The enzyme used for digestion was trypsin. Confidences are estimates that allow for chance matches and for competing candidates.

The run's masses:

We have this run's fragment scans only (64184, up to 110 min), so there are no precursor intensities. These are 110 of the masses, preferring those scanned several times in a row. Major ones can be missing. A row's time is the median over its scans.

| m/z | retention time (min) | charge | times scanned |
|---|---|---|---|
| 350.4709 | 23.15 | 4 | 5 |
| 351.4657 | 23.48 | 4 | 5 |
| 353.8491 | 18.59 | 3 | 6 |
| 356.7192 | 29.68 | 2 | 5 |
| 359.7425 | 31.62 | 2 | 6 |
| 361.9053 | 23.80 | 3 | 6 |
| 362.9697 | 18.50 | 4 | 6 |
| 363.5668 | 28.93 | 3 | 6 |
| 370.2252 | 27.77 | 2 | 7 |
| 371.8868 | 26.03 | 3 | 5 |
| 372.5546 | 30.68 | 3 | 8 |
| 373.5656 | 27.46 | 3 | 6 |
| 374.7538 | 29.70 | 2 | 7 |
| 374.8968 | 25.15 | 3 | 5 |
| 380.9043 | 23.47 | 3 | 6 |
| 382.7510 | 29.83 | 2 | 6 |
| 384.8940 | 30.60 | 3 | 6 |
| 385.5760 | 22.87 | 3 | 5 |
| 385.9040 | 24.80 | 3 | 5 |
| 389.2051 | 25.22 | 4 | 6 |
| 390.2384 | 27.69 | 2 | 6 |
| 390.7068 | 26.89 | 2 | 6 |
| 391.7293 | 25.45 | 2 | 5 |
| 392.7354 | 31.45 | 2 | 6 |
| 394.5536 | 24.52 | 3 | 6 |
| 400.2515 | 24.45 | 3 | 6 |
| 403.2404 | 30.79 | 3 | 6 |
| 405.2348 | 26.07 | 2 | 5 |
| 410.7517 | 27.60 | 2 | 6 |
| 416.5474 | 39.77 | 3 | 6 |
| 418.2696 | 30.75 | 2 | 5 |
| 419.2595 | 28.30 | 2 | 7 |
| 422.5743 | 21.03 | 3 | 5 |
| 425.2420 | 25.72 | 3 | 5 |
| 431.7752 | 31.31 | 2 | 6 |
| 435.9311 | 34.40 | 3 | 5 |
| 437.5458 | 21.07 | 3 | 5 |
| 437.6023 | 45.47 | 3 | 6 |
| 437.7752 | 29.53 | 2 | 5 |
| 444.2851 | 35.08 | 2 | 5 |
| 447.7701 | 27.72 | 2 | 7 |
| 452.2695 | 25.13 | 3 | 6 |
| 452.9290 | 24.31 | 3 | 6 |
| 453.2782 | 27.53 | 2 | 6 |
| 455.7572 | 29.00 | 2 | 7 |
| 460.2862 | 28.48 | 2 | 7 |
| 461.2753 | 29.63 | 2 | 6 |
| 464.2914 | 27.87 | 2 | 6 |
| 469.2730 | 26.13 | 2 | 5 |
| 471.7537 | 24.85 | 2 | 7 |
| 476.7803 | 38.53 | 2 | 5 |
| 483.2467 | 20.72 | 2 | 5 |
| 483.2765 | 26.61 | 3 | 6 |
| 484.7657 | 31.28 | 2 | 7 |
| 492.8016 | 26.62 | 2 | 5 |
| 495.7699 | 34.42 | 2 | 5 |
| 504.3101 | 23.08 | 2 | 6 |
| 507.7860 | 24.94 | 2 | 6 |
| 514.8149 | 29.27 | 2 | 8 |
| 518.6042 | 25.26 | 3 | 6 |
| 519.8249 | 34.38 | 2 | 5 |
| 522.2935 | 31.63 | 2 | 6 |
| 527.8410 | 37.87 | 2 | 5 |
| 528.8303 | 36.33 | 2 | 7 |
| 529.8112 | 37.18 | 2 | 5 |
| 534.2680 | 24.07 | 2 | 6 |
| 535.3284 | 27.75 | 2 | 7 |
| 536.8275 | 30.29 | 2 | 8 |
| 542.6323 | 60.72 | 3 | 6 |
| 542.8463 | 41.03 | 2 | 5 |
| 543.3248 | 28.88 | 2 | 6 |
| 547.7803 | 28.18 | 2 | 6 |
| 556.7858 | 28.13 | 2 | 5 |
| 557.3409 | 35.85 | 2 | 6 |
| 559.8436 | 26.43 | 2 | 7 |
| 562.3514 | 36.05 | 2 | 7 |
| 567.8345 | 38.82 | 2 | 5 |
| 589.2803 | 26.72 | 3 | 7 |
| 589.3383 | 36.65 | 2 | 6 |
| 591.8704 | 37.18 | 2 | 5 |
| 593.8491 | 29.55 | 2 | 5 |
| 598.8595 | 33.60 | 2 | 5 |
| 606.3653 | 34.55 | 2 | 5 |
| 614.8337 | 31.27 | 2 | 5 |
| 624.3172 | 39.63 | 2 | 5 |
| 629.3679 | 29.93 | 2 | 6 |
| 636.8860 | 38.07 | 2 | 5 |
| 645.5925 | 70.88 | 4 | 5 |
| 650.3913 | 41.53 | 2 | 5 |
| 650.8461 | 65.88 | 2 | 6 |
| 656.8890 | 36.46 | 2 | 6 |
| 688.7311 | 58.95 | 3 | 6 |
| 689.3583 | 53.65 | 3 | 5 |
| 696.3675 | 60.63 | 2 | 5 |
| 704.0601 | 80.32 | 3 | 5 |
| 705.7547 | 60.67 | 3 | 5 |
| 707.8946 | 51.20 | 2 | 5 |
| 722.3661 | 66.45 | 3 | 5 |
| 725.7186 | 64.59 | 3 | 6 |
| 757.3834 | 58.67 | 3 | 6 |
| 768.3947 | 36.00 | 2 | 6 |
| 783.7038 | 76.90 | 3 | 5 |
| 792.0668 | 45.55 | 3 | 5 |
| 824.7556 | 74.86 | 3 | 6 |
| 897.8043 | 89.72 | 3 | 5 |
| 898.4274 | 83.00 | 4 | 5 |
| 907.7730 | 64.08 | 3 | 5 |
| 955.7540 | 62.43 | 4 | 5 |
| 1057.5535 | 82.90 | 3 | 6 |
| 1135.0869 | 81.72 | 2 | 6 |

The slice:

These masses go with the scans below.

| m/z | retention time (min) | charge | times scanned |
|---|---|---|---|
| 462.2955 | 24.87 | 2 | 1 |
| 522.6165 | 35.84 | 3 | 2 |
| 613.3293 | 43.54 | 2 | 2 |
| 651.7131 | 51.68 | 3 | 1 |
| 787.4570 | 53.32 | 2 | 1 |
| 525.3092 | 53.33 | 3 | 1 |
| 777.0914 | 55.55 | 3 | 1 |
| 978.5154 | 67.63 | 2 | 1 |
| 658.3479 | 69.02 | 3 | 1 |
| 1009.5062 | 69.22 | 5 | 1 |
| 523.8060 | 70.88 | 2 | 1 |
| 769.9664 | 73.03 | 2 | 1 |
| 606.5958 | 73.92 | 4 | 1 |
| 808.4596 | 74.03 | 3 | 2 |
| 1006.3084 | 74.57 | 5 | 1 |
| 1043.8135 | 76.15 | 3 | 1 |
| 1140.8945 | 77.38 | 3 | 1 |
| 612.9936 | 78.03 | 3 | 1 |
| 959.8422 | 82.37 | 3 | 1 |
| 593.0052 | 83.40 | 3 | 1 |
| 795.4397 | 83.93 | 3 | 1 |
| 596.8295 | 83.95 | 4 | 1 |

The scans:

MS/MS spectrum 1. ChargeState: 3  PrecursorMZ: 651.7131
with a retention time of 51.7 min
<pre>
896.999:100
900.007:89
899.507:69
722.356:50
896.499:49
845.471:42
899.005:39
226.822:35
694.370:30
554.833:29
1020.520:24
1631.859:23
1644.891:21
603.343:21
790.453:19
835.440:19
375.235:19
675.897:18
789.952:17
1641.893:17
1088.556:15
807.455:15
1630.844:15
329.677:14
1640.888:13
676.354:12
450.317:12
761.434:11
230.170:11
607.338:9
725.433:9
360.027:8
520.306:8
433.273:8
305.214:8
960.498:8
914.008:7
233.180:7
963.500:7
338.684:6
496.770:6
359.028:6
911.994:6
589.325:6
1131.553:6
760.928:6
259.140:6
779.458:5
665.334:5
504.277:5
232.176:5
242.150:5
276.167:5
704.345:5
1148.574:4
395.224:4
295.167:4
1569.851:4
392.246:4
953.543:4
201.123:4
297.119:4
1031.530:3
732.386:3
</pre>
Matches:
1. (tmtpro)-QK(tmtpro)GADLEVEVTR (firm, 99%)
Peak labels: 276.167 = y2 | 375.235 = y3 | 504.277 = y4 | 603.343 = y5 | 732.386 = y6 | 845.471 = y7 | 960.498 = y8 | 1031.530 = y9 | 1088.556 = y10 | 760.928 = y11++ | 433.273 = b1 | 554.833 = b5++ | 675.897 = b7++ | 725.433 = b8++ | 789.952 = b9++ | 259.140 = y2-NH3 | 305.214 = intact tag | 790.453 = b9++ 13C
Probably co-isolated: (tmtpro)-SQSSLQGQIGTQNFR/3 at m/z 652.35, with 520.306 = b2 | 607.338 = b3 | 665.334 = y5 | 694.370 = b4 | 722.356 = y6 | 807.455 = b5 | 835.440 = y7 | 963.500 = y8 | 1020.520 = y9 | 1148.574 = y10

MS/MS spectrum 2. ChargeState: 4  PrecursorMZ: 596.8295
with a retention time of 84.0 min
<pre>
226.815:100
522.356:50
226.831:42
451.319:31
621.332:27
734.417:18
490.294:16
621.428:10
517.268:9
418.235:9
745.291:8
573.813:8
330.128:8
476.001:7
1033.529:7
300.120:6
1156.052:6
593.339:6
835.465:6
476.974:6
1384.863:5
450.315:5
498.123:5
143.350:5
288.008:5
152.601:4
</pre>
Matches:
1. (tmtpro)-QGMITESLAQAEEAVAK(tmtpro) (good, 90%)
Peak labels: 451.319 = y1 | 522.356 = y2 | 621.428 = y3 | 490.294 = b2 | 621.332 = b3 | 734.417 = b4 | 835.465 = b5 | 1033.529 = b7-H2O | 593.339 = a3 | 330.128 = AEE internal

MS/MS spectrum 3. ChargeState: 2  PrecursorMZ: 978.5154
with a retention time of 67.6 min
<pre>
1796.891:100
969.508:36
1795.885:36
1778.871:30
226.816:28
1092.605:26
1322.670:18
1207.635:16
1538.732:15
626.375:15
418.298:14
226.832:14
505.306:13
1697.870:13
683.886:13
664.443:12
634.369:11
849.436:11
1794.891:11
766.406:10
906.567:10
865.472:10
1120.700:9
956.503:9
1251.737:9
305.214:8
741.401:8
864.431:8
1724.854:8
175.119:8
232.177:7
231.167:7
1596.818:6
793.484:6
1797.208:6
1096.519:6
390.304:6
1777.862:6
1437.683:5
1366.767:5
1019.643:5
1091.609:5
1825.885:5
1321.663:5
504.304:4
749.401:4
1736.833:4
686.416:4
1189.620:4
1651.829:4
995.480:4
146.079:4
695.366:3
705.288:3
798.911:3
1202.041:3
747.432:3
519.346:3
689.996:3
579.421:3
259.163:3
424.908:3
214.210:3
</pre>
Matches:
1. (tmtpro)-LTDAGEVWRQYASR (tentative, 40%)
2. none of these (tentative, 60%)
Peak labels: 175.119 = y1 | 1437.683 = y12 | 1538.732 = y13 | 418.298 = b1 | 519.346 = b2 | 634.369 = b3 | 390.304 = a1 | 969.508 = prec-H2O++ | 305.214 = intact tag

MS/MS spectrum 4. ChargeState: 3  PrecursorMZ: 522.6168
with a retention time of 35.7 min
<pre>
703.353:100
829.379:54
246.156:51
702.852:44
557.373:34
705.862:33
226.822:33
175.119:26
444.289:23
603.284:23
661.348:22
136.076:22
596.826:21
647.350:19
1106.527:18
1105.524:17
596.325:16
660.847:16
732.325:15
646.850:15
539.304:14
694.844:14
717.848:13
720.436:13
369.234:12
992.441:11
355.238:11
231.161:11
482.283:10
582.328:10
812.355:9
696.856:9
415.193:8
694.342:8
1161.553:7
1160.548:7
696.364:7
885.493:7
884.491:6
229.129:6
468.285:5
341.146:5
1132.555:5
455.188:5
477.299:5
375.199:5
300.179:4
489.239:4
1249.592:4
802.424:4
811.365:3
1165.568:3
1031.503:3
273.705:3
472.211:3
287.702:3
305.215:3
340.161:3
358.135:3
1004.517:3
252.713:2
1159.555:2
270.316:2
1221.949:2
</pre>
Matches:
1. (tmtpro)-RLYPENNEAR (firm, 99%)
Peak labels: 175.119 = y1 | 246.156 = y2 | 375.199 = y3 | 489.239 = y4 | 603.284 = y5 | 732.325 = y6 | 829.379 = y7 | 415.193 = y7++ | 992.441 = y8 | 1105.524 = y9 | 231.161 = b1++ | 287.702 = b2++ | 369.234 = b3++ | 482.283 = b5++ | 539.304 = b6++ | 596.325 = b7++ | 660.847 = b8++ | 696.364 = b9++ | 229.129 = y2-NH3 | 472.211 = y4-NH3 | 811.365 = y7-H2O | 812.355 = y7-NH3 | 557.373 = b2-NH3 | 720.436 = b3-NH3 | 341.146 = PEN internal | 358.135 = ENN internal | 455.188 = PENN internal | 136.076 = immonium Y | 305.215 = intact tag | 596.826 = b7++ 13C | 661.348 = b8++ 13C | 1106.527 = y9 13C

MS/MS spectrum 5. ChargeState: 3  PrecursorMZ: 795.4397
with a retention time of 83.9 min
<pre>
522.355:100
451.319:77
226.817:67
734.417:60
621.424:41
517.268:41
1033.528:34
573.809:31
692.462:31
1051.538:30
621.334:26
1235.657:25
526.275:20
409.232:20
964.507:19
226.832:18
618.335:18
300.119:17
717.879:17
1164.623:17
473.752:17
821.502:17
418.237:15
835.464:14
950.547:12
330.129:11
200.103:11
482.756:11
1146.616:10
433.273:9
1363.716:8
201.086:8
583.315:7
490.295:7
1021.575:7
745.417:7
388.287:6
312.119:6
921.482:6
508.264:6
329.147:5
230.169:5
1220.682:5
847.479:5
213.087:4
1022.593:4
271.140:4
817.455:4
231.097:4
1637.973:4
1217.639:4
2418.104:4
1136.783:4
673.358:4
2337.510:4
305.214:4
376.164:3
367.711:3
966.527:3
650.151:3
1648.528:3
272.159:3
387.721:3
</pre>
Same neutral mass as scan 2, in a different charge state and at about the same time. The peaks in common include scan 2's b2, b3, b4, b5, y1, y2 and y3.
Matches:
1. (tmtpro)-QGMITESLAQAEEAVAK(tmtpro) (firm, 99%)
Peak labels: 451.319 = y1 | 522.355 = y2 | 621.424 = y3 | 692.462 = y4 | 821.502 = y5 | 950.547 = y6 | 1021.575 = y7 | 1220.682 = y9 | 433.273 = b1 | 490.295 = b2 | 621.334 = b3 | 734.417 = b4 | 835.464 = b5 | 964.507 = b6 | 1051.538 = b7 | 1164.623 = b8 | 1235.657 = b9 | 1363.716 = b10 | 817.455 = b5-H2O | 1033.528 = b7-H2O | 1146.616 = b8-H2O | 1217.639 = b9-H2O | 200.103 = AQ internal | 201.086 = AE internal | 213.087 = TE-H2O internal | 231.097 = TE internal | 271.140 = AQA internal | 272.159 = SLA internal | 312.119 = AEE-H2O internal | 329.147 = QAE internal | 330.129 = AEE internal | 305.214 = intact tag

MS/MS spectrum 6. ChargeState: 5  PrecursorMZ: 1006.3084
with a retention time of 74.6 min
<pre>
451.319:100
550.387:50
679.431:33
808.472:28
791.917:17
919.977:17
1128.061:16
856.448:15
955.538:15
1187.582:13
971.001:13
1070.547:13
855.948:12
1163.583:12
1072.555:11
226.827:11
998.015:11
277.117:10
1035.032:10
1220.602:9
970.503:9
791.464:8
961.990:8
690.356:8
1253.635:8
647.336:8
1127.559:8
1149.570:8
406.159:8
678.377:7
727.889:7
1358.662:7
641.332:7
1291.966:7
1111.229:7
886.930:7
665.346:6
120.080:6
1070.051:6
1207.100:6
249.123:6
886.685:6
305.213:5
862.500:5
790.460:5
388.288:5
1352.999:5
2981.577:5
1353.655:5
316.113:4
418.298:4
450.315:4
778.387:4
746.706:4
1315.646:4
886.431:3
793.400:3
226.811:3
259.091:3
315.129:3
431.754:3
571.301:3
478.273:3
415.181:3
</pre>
Matches:
1. (tmtpro)-LMEIAQQQHAQQQTAGADASANNAK(tmtpro)DDDVVDAEFEEVK(tmtpro) (good, 90%)
Peak labels: 451.319 = y1 | 550.387 = y2 | 679.431 = y3 | 808.472 = y4 | 955.538 = y5 | 478.273 = y5++ | 418.298 = b1 | 678.377 = b3 | 791.464 = b4 | 862.500 = b5 | 727.889 = b10++ | 791.917 = b11++ | 855.948 = b12++ | 919.977 = b13++ | 970.503 = b14++ | 1070.051 = b17++ | 1127.559 = b18++ | 790.460 = y4-H2O | 961.990 = b14-NH3++ | 249.123 = EF-CO internal | 259.091 = EE internal | 277.117 = EF internal | 315.129 = AGAD internal | 316.113 = DAE internal | 406.159 = EFE internal | 415.181 = VDAE internal | 778.387 = K(tmtpro)DDD internal | 120.080 = immonium F | 305.213 = intact tag | 856.448 = b12++ 13C | 971.001 = b14++ 13C | 1070.547 = b17++ 13C | 1128.061 = b18++ 13C

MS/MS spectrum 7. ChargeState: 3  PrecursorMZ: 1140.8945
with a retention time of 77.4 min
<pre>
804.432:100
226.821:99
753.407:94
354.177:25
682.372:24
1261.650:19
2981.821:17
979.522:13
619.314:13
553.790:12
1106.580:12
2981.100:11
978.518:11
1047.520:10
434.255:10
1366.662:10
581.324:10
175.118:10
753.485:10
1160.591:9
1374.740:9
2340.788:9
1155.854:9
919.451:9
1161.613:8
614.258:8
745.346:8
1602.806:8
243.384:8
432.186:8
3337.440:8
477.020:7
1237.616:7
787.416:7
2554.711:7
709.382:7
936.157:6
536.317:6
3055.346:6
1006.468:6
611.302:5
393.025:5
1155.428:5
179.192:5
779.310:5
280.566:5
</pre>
Matches:
1. (tmtpro)-EFTAPQQMEYSTTGGNLTLQDPGNYVVR (firm, 99%)
Peak labels: 175.118 = y1 | 536.317 = y4 | 804.432 = y7 | 919.451 = y8 | 1047.520 = y9 | 1160.591 = y10 | 1261.650 = y11 | 1374.740 = y12 | 1602.806 = y15 | 434.255 = b1 | 581.324 = b2 | 682.372 = b3 | 753.407 = b4 | 978.518 = b6 | 1106.580 = b7 | 1237.616 = b8 | 1366.662 = b9 | 354.177 = PQQ internal | 432.186 = PGNY internal | 614.258 = PQQME internal | 979.522 = b6 13C

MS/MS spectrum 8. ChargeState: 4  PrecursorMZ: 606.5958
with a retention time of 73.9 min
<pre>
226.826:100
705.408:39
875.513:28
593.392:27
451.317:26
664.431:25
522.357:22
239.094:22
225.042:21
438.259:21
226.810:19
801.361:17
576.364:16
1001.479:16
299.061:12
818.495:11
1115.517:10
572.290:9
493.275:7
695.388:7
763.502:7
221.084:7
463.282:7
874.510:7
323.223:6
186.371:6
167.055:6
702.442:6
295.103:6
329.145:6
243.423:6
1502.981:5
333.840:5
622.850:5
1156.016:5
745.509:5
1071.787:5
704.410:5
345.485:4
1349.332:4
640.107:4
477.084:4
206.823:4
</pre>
Matches:
1. (tmtpro)-GTIEIGVAASEQEAVAAAK(tmtpro) (tentative, 60%)
2. (tmtpro)-GTIELGVAASEQEAVAAAK(tmtpro) (speculative, 35%)
Peak labels (top candidate): 451.317 = y1 | 522.357 = y2 | 593.392 = y3 | 664.431 = y4 | 763.502 = y5 | 463.282 = b2 | 576.364 = b3 | 705.408 = b4 | 818.495 = b5 | 875.513 = b6 | 329.145 = QEA internal

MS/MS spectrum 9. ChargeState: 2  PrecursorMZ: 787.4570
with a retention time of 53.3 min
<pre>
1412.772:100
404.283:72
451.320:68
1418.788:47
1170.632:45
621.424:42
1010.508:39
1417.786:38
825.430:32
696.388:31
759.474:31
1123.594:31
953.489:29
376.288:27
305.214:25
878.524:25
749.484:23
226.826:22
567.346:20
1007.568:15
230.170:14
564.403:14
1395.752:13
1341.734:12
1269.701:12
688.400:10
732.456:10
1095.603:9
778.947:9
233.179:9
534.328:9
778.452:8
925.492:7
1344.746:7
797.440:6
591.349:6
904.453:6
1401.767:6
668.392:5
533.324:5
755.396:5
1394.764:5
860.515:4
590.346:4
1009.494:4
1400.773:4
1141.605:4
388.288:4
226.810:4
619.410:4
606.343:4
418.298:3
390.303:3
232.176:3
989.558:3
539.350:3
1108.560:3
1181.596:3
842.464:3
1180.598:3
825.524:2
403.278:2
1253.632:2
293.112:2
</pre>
Matches:
1. (tmtpro)-VYEEQGIK(tmtpro) (firm, 99%)
Peak labels: 451.320 = y1 | 564.403 = y2 | 621.424 = y3 | 749.484 = y4 | 878.524 = y5 | 1007.568 = y6 | 1170.632 = y7 | 404.283 = b1 | 567.346 = b2 | 696.388 = b3 | 825.430 = b4 | 953.489 = b5 | 1010.508 = b6 | 1123.594 = b7 | 732.456 = y4-NH3 | 860.515 = y5-H2O | 989.558 = y6-H2O | 376.288 = a1 | 539.350 = a2 | 668.392 = a3 | 797.440 = a4 | 925.492 = a5 | 1095.603 = a7 | 778.452 = prec-H2O++ | 778.947 = prec-NH3++ | 293.112 = YE internal | 305.214 = intact tag

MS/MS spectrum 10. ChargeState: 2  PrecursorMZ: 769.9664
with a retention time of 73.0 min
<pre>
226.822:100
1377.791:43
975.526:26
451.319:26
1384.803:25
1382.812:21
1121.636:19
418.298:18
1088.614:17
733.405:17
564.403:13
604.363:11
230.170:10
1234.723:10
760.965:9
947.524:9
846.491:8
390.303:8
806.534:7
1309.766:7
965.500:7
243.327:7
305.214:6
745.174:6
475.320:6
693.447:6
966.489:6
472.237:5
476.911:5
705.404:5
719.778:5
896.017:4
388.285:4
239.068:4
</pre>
Matches:
1. (tmtpro)-LGEELELK(tmtpro) (firm, 99%)
Peak labels: 451.319 = y1 | 564.403 = y2 | 693.447 = y3 | 806.534 = y4 | 1121.636 = y7 | 418.298 = b1 | 475.320 = b2 | 604.363 = b3 | 733.405 = b4 | 846.491 = b5 | 975.526 = b6 | 1088.614 = b7 | 390.303 = a1 | 760.965 = prec-H2O++ | 305.214 = intact tag

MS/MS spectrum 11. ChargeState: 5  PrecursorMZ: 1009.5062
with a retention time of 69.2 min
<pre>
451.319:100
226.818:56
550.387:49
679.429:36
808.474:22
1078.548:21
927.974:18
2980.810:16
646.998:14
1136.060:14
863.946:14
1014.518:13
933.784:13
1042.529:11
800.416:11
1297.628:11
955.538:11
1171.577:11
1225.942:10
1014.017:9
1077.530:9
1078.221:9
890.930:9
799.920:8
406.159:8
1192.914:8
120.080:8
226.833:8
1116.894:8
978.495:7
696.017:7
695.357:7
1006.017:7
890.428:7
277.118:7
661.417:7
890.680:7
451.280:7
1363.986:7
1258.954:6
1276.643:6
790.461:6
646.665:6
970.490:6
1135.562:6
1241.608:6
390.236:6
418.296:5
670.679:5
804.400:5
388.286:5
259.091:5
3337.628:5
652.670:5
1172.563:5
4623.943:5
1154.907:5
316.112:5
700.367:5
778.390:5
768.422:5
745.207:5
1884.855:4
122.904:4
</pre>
Relative to scan 6, this peptide measures about 15.99 Da heavier. Shared peaks include that scan's b1, y1, y2, y3, y4 and y5. Moved by the same mass, divided by the ion's charge: that scan's b11++ to 799.920, b12++ to 863.946, b13++ to 927.974, b14++ to 978.495, b18++ to 1135.562.
Matches:
1. (tmtpro)-LM(ox)EIAQQQHAQQQTAGADASANNAK(tmtpro)DDDVVDAEFEEVK(tmtpro) (good, 90%)
Peak labels: 451.319 = y1 | 550.387 = y2 | 679.429 = y3 | 808.474 = y4 | 955.538 = y5 | 418.296 = b1 | 700.367 = b9++ | 799.920 = b11++ | 863.946 = b12++ | 927.974 = b13++ | 978.495 = b14++ | 1014.017 = b15++ | 1042.529 = b16++ | 1135.562 = b18++ | 661.417 = y3-H2O | 790.461 = y4-H2O | 1241.608 = b21-NH3++ | 259.091 = EE internal | 277.118 = EF internal | 316.112 = DAE internal | 406.159 = EFE internal | 778.390 = K(tmtpro)DDD internal | 120.080 = immonium F | 800.416 = b11++ 13C | 1014.518 = b15++ 13C | 1136.060 = b18++ 13C

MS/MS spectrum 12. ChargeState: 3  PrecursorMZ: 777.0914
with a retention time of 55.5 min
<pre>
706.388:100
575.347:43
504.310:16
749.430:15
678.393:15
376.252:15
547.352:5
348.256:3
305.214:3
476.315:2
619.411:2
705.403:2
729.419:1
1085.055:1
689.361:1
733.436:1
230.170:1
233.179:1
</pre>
Matches:
1. (tmtpro)-DFDVTTNATPEQVRK(tmtpro) (tentative, 60%)
2. none of these (tentative, 40%)
Peak labels: 305.214 = intact tag

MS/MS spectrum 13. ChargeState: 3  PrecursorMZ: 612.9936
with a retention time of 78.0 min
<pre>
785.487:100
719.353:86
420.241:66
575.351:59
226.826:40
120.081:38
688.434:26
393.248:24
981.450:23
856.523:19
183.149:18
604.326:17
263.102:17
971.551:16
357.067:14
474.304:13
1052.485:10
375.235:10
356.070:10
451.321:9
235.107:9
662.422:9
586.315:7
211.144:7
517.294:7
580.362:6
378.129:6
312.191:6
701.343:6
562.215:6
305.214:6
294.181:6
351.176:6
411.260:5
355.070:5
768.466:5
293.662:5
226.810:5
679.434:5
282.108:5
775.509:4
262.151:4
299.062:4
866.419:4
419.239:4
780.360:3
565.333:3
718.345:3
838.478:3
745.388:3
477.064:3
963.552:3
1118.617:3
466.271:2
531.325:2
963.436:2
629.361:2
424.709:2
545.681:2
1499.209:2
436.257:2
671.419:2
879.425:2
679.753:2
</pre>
Matches:
1. (tmtpro)-DPSDFDAPITVLSR (firm, 99%)
Peak labels: 262.151 = y2 | 375.235 = y3 | 474.304 = y4 | 575.351 = y5 | 688.434 = y6 | 785.487 = y7 | 393.248 = y7++ | 856.523 = y8 | 971.551 = y9 | 1118.617 = y10 | 420.241 = b1 | 517.294 = b2 | 604.326 = b3 | 719.353 = b4 | 866.419 = b5 | 981.450 = b6 | 1052.485 = b7 | 768.466 = y7-NH3 | 586.315 = b3-H2O | 701.343 = b4-H2O | 963.436 = b6-H2O | 183.149 = PI-CO internal | 211.144 = PI internal | 235.107 = DF-CO internal | 263.102 = DF internal | 294.181 = PIT-H2O internal | 312.191 = PIT internal | 378.129 = DFD internal | 411.260 = PITV internal | 562.215 = PSDFD internal | 120.081 = immonium F | 305.214 = intact tag

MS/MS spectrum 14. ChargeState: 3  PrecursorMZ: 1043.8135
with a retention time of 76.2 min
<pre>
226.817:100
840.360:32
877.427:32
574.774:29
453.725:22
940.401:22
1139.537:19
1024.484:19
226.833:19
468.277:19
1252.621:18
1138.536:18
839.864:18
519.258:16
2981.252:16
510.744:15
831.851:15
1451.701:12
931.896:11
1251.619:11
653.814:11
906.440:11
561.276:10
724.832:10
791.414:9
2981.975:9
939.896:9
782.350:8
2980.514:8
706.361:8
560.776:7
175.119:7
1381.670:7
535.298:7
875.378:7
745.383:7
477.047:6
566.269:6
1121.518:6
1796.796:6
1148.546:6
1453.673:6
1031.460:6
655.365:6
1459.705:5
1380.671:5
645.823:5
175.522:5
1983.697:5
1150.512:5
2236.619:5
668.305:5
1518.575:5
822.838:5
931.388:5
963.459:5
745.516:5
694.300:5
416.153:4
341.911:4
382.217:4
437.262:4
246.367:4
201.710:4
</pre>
Matches:
1. (tmtpro)-YWHDGGQWNDDAELNFGNGNFNVR (firm, 99%)
Peak labels: 175.119 = y1 | 535.298 = y4 | 706.361 = y6 | 877.427 = y8 | 1024.484 = y9 | 1138.536 = y10 | 1251.619 = y11 | 1380.671 = y12 | 1451.701 = y13 | 468.277 = b1 | 791.414 = b3 | 906.440 = b4 | 453.725 = b4++ | 963.459 = b5 | 510.744 = b6++ | 1148.546 = b7 | 574.774 = b7++ | 724.832 = b9++ | 782.350 = b10++ | 839.864 = b11++ | 875.378 = b12++ | 939.896 = b13++ | 1121.518 = y10-NH3 | 931.388 = b13-NH3++ | 416.153 = WND internal | 840.360 = b11++ 13C | 1139.537 = y10 13C | 1381.670 = y12 13C

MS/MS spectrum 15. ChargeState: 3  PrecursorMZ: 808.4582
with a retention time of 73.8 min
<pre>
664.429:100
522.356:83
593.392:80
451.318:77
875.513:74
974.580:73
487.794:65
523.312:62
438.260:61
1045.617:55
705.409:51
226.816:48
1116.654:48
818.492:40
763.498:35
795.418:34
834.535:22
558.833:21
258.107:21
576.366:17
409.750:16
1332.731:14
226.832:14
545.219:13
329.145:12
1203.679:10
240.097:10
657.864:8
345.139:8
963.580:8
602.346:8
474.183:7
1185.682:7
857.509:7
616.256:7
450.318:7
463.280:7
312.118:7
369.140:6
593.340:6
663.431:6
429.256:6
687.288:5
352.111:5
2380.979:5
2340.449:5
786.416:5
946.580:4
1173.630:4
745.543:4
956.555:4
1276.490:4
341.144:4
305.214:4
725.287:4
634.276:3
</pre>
Matches:
1. (tmtpro)-GTIEIGVAASEQEAVAAAK(tmtpro) (fair, 65%)
2. (tmtpro)-GTIELGVAASEQEAVAAAK(tmtpro) (speculative, 35%)
Peak labels (top candidate): 451.318 = y1 | 522.356 = y2 | 593.392 = y3 | 664.429 = y4 | 763.498 = y5 | 834.535 = y6 | 963.580 = y7 | 463.280 = b2 | 576.366 = b3 | 705.409 = b4 | 818.492 = b5 | 875.513 = b6 | 974.580 = b7 | 1045.617 = b8 | 1116.654 = b9 | 1203.679 = b10 | 1332.731 = b11 | 857.509 = b6-H2O | 1185.682 = b10-H2O | 946.580 = a7 | 240.097 = EQ-H2O internal | 258.107 = EQ internal | 329.145 = QEA internal | 345.139 = SEQ internal | 474.183 = SEQE internal | 305.214 = intact tag

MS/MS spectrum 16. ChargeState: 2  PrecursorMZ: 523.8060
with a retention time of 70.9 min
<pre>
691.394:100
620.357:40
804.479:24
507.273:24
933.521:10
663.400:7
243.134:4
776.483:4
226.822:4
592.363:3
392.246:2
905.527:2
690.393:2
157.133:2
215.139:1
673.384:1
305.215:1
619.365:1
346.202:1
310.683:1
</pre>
Matches:
1. (tmtpro)-EVVAEVP (speculative, 35%)
2. none of these (fair, 65%)
Peak labels: 215.139 = y2 | 305.215 = intact tag

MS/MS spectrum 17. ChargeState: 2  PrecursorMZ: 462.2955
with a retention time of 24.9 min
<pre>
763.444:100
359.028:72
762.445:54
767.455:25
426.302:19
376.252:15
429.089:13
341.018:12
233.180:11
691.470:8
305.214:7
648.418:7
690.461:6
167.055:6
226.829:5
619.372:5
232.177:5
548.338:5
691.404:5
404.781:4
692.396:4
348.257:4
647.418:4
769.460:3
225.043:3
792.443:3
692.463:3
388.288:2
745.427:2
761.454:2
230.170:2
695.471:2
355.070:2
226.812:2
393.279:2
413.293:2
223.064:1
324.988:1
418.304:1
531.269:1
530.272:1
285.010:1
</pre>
Matches: unassigned

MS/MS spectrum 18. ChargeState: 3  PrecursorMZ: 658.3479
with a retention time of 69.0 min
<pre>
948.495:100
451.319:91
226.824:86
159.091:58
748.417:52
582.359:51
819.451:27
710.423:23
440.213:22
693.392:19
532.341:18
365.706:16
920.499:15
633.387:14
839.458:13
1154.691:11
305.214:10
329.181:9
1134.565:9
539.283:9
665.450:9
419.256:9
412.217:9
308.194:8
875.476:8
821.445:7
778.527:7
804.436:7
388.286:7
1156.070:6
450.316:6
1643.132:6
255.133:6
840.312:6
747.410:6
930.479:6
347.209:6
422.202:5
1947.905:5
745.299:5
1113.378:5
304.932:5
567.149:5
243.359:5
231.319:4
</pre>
Matches:
1. (tmtpro)-GGLTDAEWEQMK(tmtpro) (firm, 99%)
Peak labels: 451.319 = y1 | 582.359 = y2 | 710.423 = y3 | 839.458 = y4 | 419.256 = b2 | 532.341 = b3 | 633.387 = b4 | 748.417 = b5 | 819.451 = b6 | 948.495 = b7 | 1134.565 = b8 | 693.392 = y3-NH3 | 821.445 = y4-H2O | 930.479 = b7-H2O | 920.499 = a7 | 159.091 = immonium W | 305.214 = intact tag

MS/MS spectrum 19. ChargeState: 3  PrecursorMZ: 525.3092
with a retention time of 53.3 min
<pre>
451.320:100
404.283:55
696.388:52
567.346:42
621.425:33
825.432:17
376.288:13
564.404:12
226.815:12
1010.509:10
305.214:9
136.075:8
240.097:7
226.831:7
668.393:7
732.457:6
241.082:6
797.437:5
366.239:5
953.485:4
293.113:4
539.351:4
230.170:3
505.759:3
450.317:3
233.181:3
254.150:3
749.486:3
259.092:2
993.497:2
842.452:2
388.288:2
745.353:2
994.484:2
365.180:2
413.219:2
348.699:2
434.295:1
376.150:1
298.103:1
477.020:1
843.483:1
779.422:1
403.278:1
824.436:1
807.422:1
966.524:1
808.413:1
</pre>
Same neutral mass as scan 9, at another charge and at about the same time. Recurring here: that scan's b3, b4, b5, b6, y1, y2, y3 and y4.
Matches:
1. (tmtpro)-VYEEQGIK(tmtpro) (firm, 99%)
Peak labels: 451.320 = y1 | 564.404 = y2 | 621.425 = y3 | 749.486 = y4 | 404.283 = b1 | 567.346 = b2 | 696.388 = b3 | 825.432 = b4 | 953.485 = b5 | 1010.509 = b6 | 434.295 = y1-NH3 | 732.457 = y4-NH3 | 807.422 = b4-H2O | 376.288 = a1 | 539.351 = a2 | 668.393 = a3 | 797.437 = a4 | 241.082 = EE-H2O internal | 259.092 = EE internal | 293.113 = YE internal | 136.075 = immonium Y | 305.214 = intact tag

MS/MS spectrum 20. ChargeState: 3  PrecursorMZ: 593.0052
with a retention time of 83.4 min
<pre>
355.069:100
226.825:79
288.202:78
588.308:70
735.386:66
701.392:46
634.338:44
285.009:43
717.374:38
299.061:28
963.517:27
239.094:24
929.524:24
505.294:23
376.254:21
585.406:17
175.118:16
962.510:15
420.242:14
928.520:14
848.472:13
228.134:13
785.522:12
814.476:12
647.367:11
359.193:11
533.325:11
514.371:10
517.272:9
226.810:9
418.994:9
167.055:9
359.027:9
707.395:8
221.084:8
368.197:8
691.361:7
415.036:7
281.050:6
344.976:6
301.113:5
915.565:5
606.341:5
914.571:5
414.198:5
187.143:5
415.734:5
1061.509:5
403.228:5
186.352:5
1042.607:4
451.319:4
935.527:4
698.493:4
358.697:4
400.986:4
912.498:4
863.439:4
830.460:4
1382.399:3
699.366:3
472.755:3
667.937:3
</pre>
Matches:
1. (tmtpro)-DINSEESLALLIR (firm, 99%)
Peak labels: 175.118 = y1 | 288.202 = y2 | 514.371 = y4 | 585.406 = y5 | 698.493 = y6 | 785.522 = y7 | 914.571 = y8 | 420.242 = b1 | 533.325 = b2 | 647.367 = b3 | 863.439 = b5 | 717.374 = b4-NH3 | 1061.509 = b7-H2O
Probably co-isolated: (tmtpro)-AEETLNLIANDIR/3 at m/z 592.67, with 403.228 = y3 | 505.294 = b2 | 517.272 = y4 | 588.308 = y5 | 634.338 = b3 | 701.392 = y6 | 735.386 = b4 | 814.476 = y7 | 848.472 = b5 | 928.520 = y8 | 962.510 = b6

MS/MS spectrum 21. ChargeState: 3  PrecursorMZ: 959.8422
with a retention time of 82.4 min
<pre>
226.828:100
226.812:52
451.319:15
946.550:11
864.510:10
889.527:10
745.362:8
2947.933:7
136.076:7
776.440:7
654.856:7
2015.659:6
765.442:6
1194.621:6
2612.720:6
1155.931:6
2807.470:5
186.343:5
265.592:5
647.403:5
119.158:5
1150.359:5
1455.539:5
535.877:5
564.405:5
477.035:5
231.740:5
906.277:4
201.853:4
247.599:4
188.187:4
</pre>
Matches:
1. (tmtpro)-TIQELGYQAFEVNSEVDAQK(tmtpro) (good, 90%)
Peak labels: 451.319 = y1 | 765.442 = y4 | 864.510 = y5 | 1194.621 = y8 | 647.403 = b3 | 776.440 = b4 | 889.527 = b5 | 946.550 = b6 | 136.076 = immonium Y

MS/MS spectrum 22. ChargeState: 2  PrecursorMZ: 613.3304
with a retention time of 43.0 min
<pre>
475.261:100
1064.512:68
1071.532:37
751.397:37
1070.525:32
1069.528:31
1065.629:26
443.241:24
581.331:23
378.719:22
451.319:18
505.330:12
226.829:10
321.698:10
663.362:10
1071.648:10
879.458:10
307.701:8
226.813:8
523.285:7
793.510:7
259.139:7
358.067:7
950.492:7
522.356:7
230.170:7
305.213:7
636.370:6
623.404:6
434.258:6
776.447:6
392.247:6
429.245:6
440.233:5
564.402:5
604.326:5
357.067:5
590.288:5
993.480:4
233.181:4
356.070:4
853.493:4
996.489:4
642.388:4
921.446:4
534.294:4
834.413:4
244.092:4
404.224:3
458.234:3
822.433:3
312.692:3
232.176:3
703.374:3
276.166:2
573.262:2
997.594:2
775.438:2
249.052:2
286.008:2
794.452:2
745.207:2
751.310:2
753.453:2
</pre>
Matches:
1. (tmtpro)-SMIDAGATR (firm, 99%)
Peak labels: 276.166 = y2 | 404.224 = y4 | 475.261 = y5 | 590.288 = y6 | 703.374 = y7 | 834.413 = y8 | 392.247 = b1 | 523.285 = b2 | 636.370 = b3 | 751.397 = b4 | 822.433 = b5 | 879.458 = b6 | 950.492 = b7 | 259.139 = y2-NH3 | 458.234 = y5-NH3 | 573.262 = y6-NH3 | 604.326 = prec-H2O++ | 244.092 = DAG internal | 305.213 = intact tag

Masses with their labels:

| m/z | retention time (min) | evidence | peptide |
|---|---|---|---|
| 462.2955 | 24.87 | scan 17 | not assigned |
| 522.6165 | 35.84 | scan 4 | (tmtpro)-RLYPENNEAR |
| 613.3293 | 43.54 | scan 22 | (tmtpro)-SMIDAGATR |
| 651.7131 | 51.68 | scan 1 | (tmtpro)-QK(tmtpro)GADLEVEVTR |
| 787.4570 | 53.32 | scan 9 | (tmtpro)-VYEEQGIK(tmtpro) |
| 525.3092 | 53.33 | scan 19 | (tmtpro)-VYEEQGIK(tmtpro) |
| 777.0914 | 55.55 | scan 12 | (tmtpro)-DFDVTTNATPEQVRK(tmtpro) (uncertain) |
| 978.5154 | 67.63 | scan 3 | (tmtpro)-LTDAGEVWRQYASR (only a guess) |
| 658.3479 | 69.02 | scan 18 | (tmtpro)-GGLTDAEWEQMK(tmtpro) |
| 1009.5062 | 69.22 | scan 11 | (tmtpro)-LM(ox)EIAQQQHAQQQTAGADASANNAK(tmtpro)DDDVVDAEFEEVK(tmtpro) |
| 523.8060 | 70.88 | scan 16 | (tmtpro)-EVVAEVP (only a guess) |
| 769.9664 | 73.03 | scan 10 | (tmtpro)-LGEELELK(tmtpro) |
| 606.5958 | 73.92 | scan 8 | (tmtpro)-GTIEIGVAASEQEAVAAAK(tmtpro) (I or L uncertain) |
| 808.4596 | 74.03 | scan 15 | (tmtpro)-GTIEIGVAASEQEAVAAAK(tmtpro) (I or L uncertain) |
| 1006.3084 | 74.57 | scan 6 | (tmtpro)-LMEIAQQQHAQQQTAGADASANNAK(tmtpro)DDDVVDAEFEEVK(tmtpro) |
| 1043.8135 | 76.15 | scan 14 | (tmtpro)-YWHDGGQWNDDAELNFGNGNFNVR |
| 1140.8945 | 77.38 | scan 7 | (tmtpro)-EFTAPQQMEYSTTGGNLTLQDPGNYVVR |
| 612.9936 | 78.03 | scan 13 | (tmtpro)-DPSDFDAPITVLSR |
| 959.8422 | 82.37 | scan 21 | (tmtpro)-TIQELGYQAFEVNSEVDAQK(tmtpro) |
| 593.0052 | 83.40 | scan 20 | (tmtpro)-DINSEESLALLIR |
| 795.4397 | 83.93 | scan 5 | (tmtpro)-QGMITESLAQAEEAVAK(tmtpro) |
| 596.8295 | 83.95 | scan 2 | (tmtpro)-QGMITESLAQAEEAVAK(tmtpro) |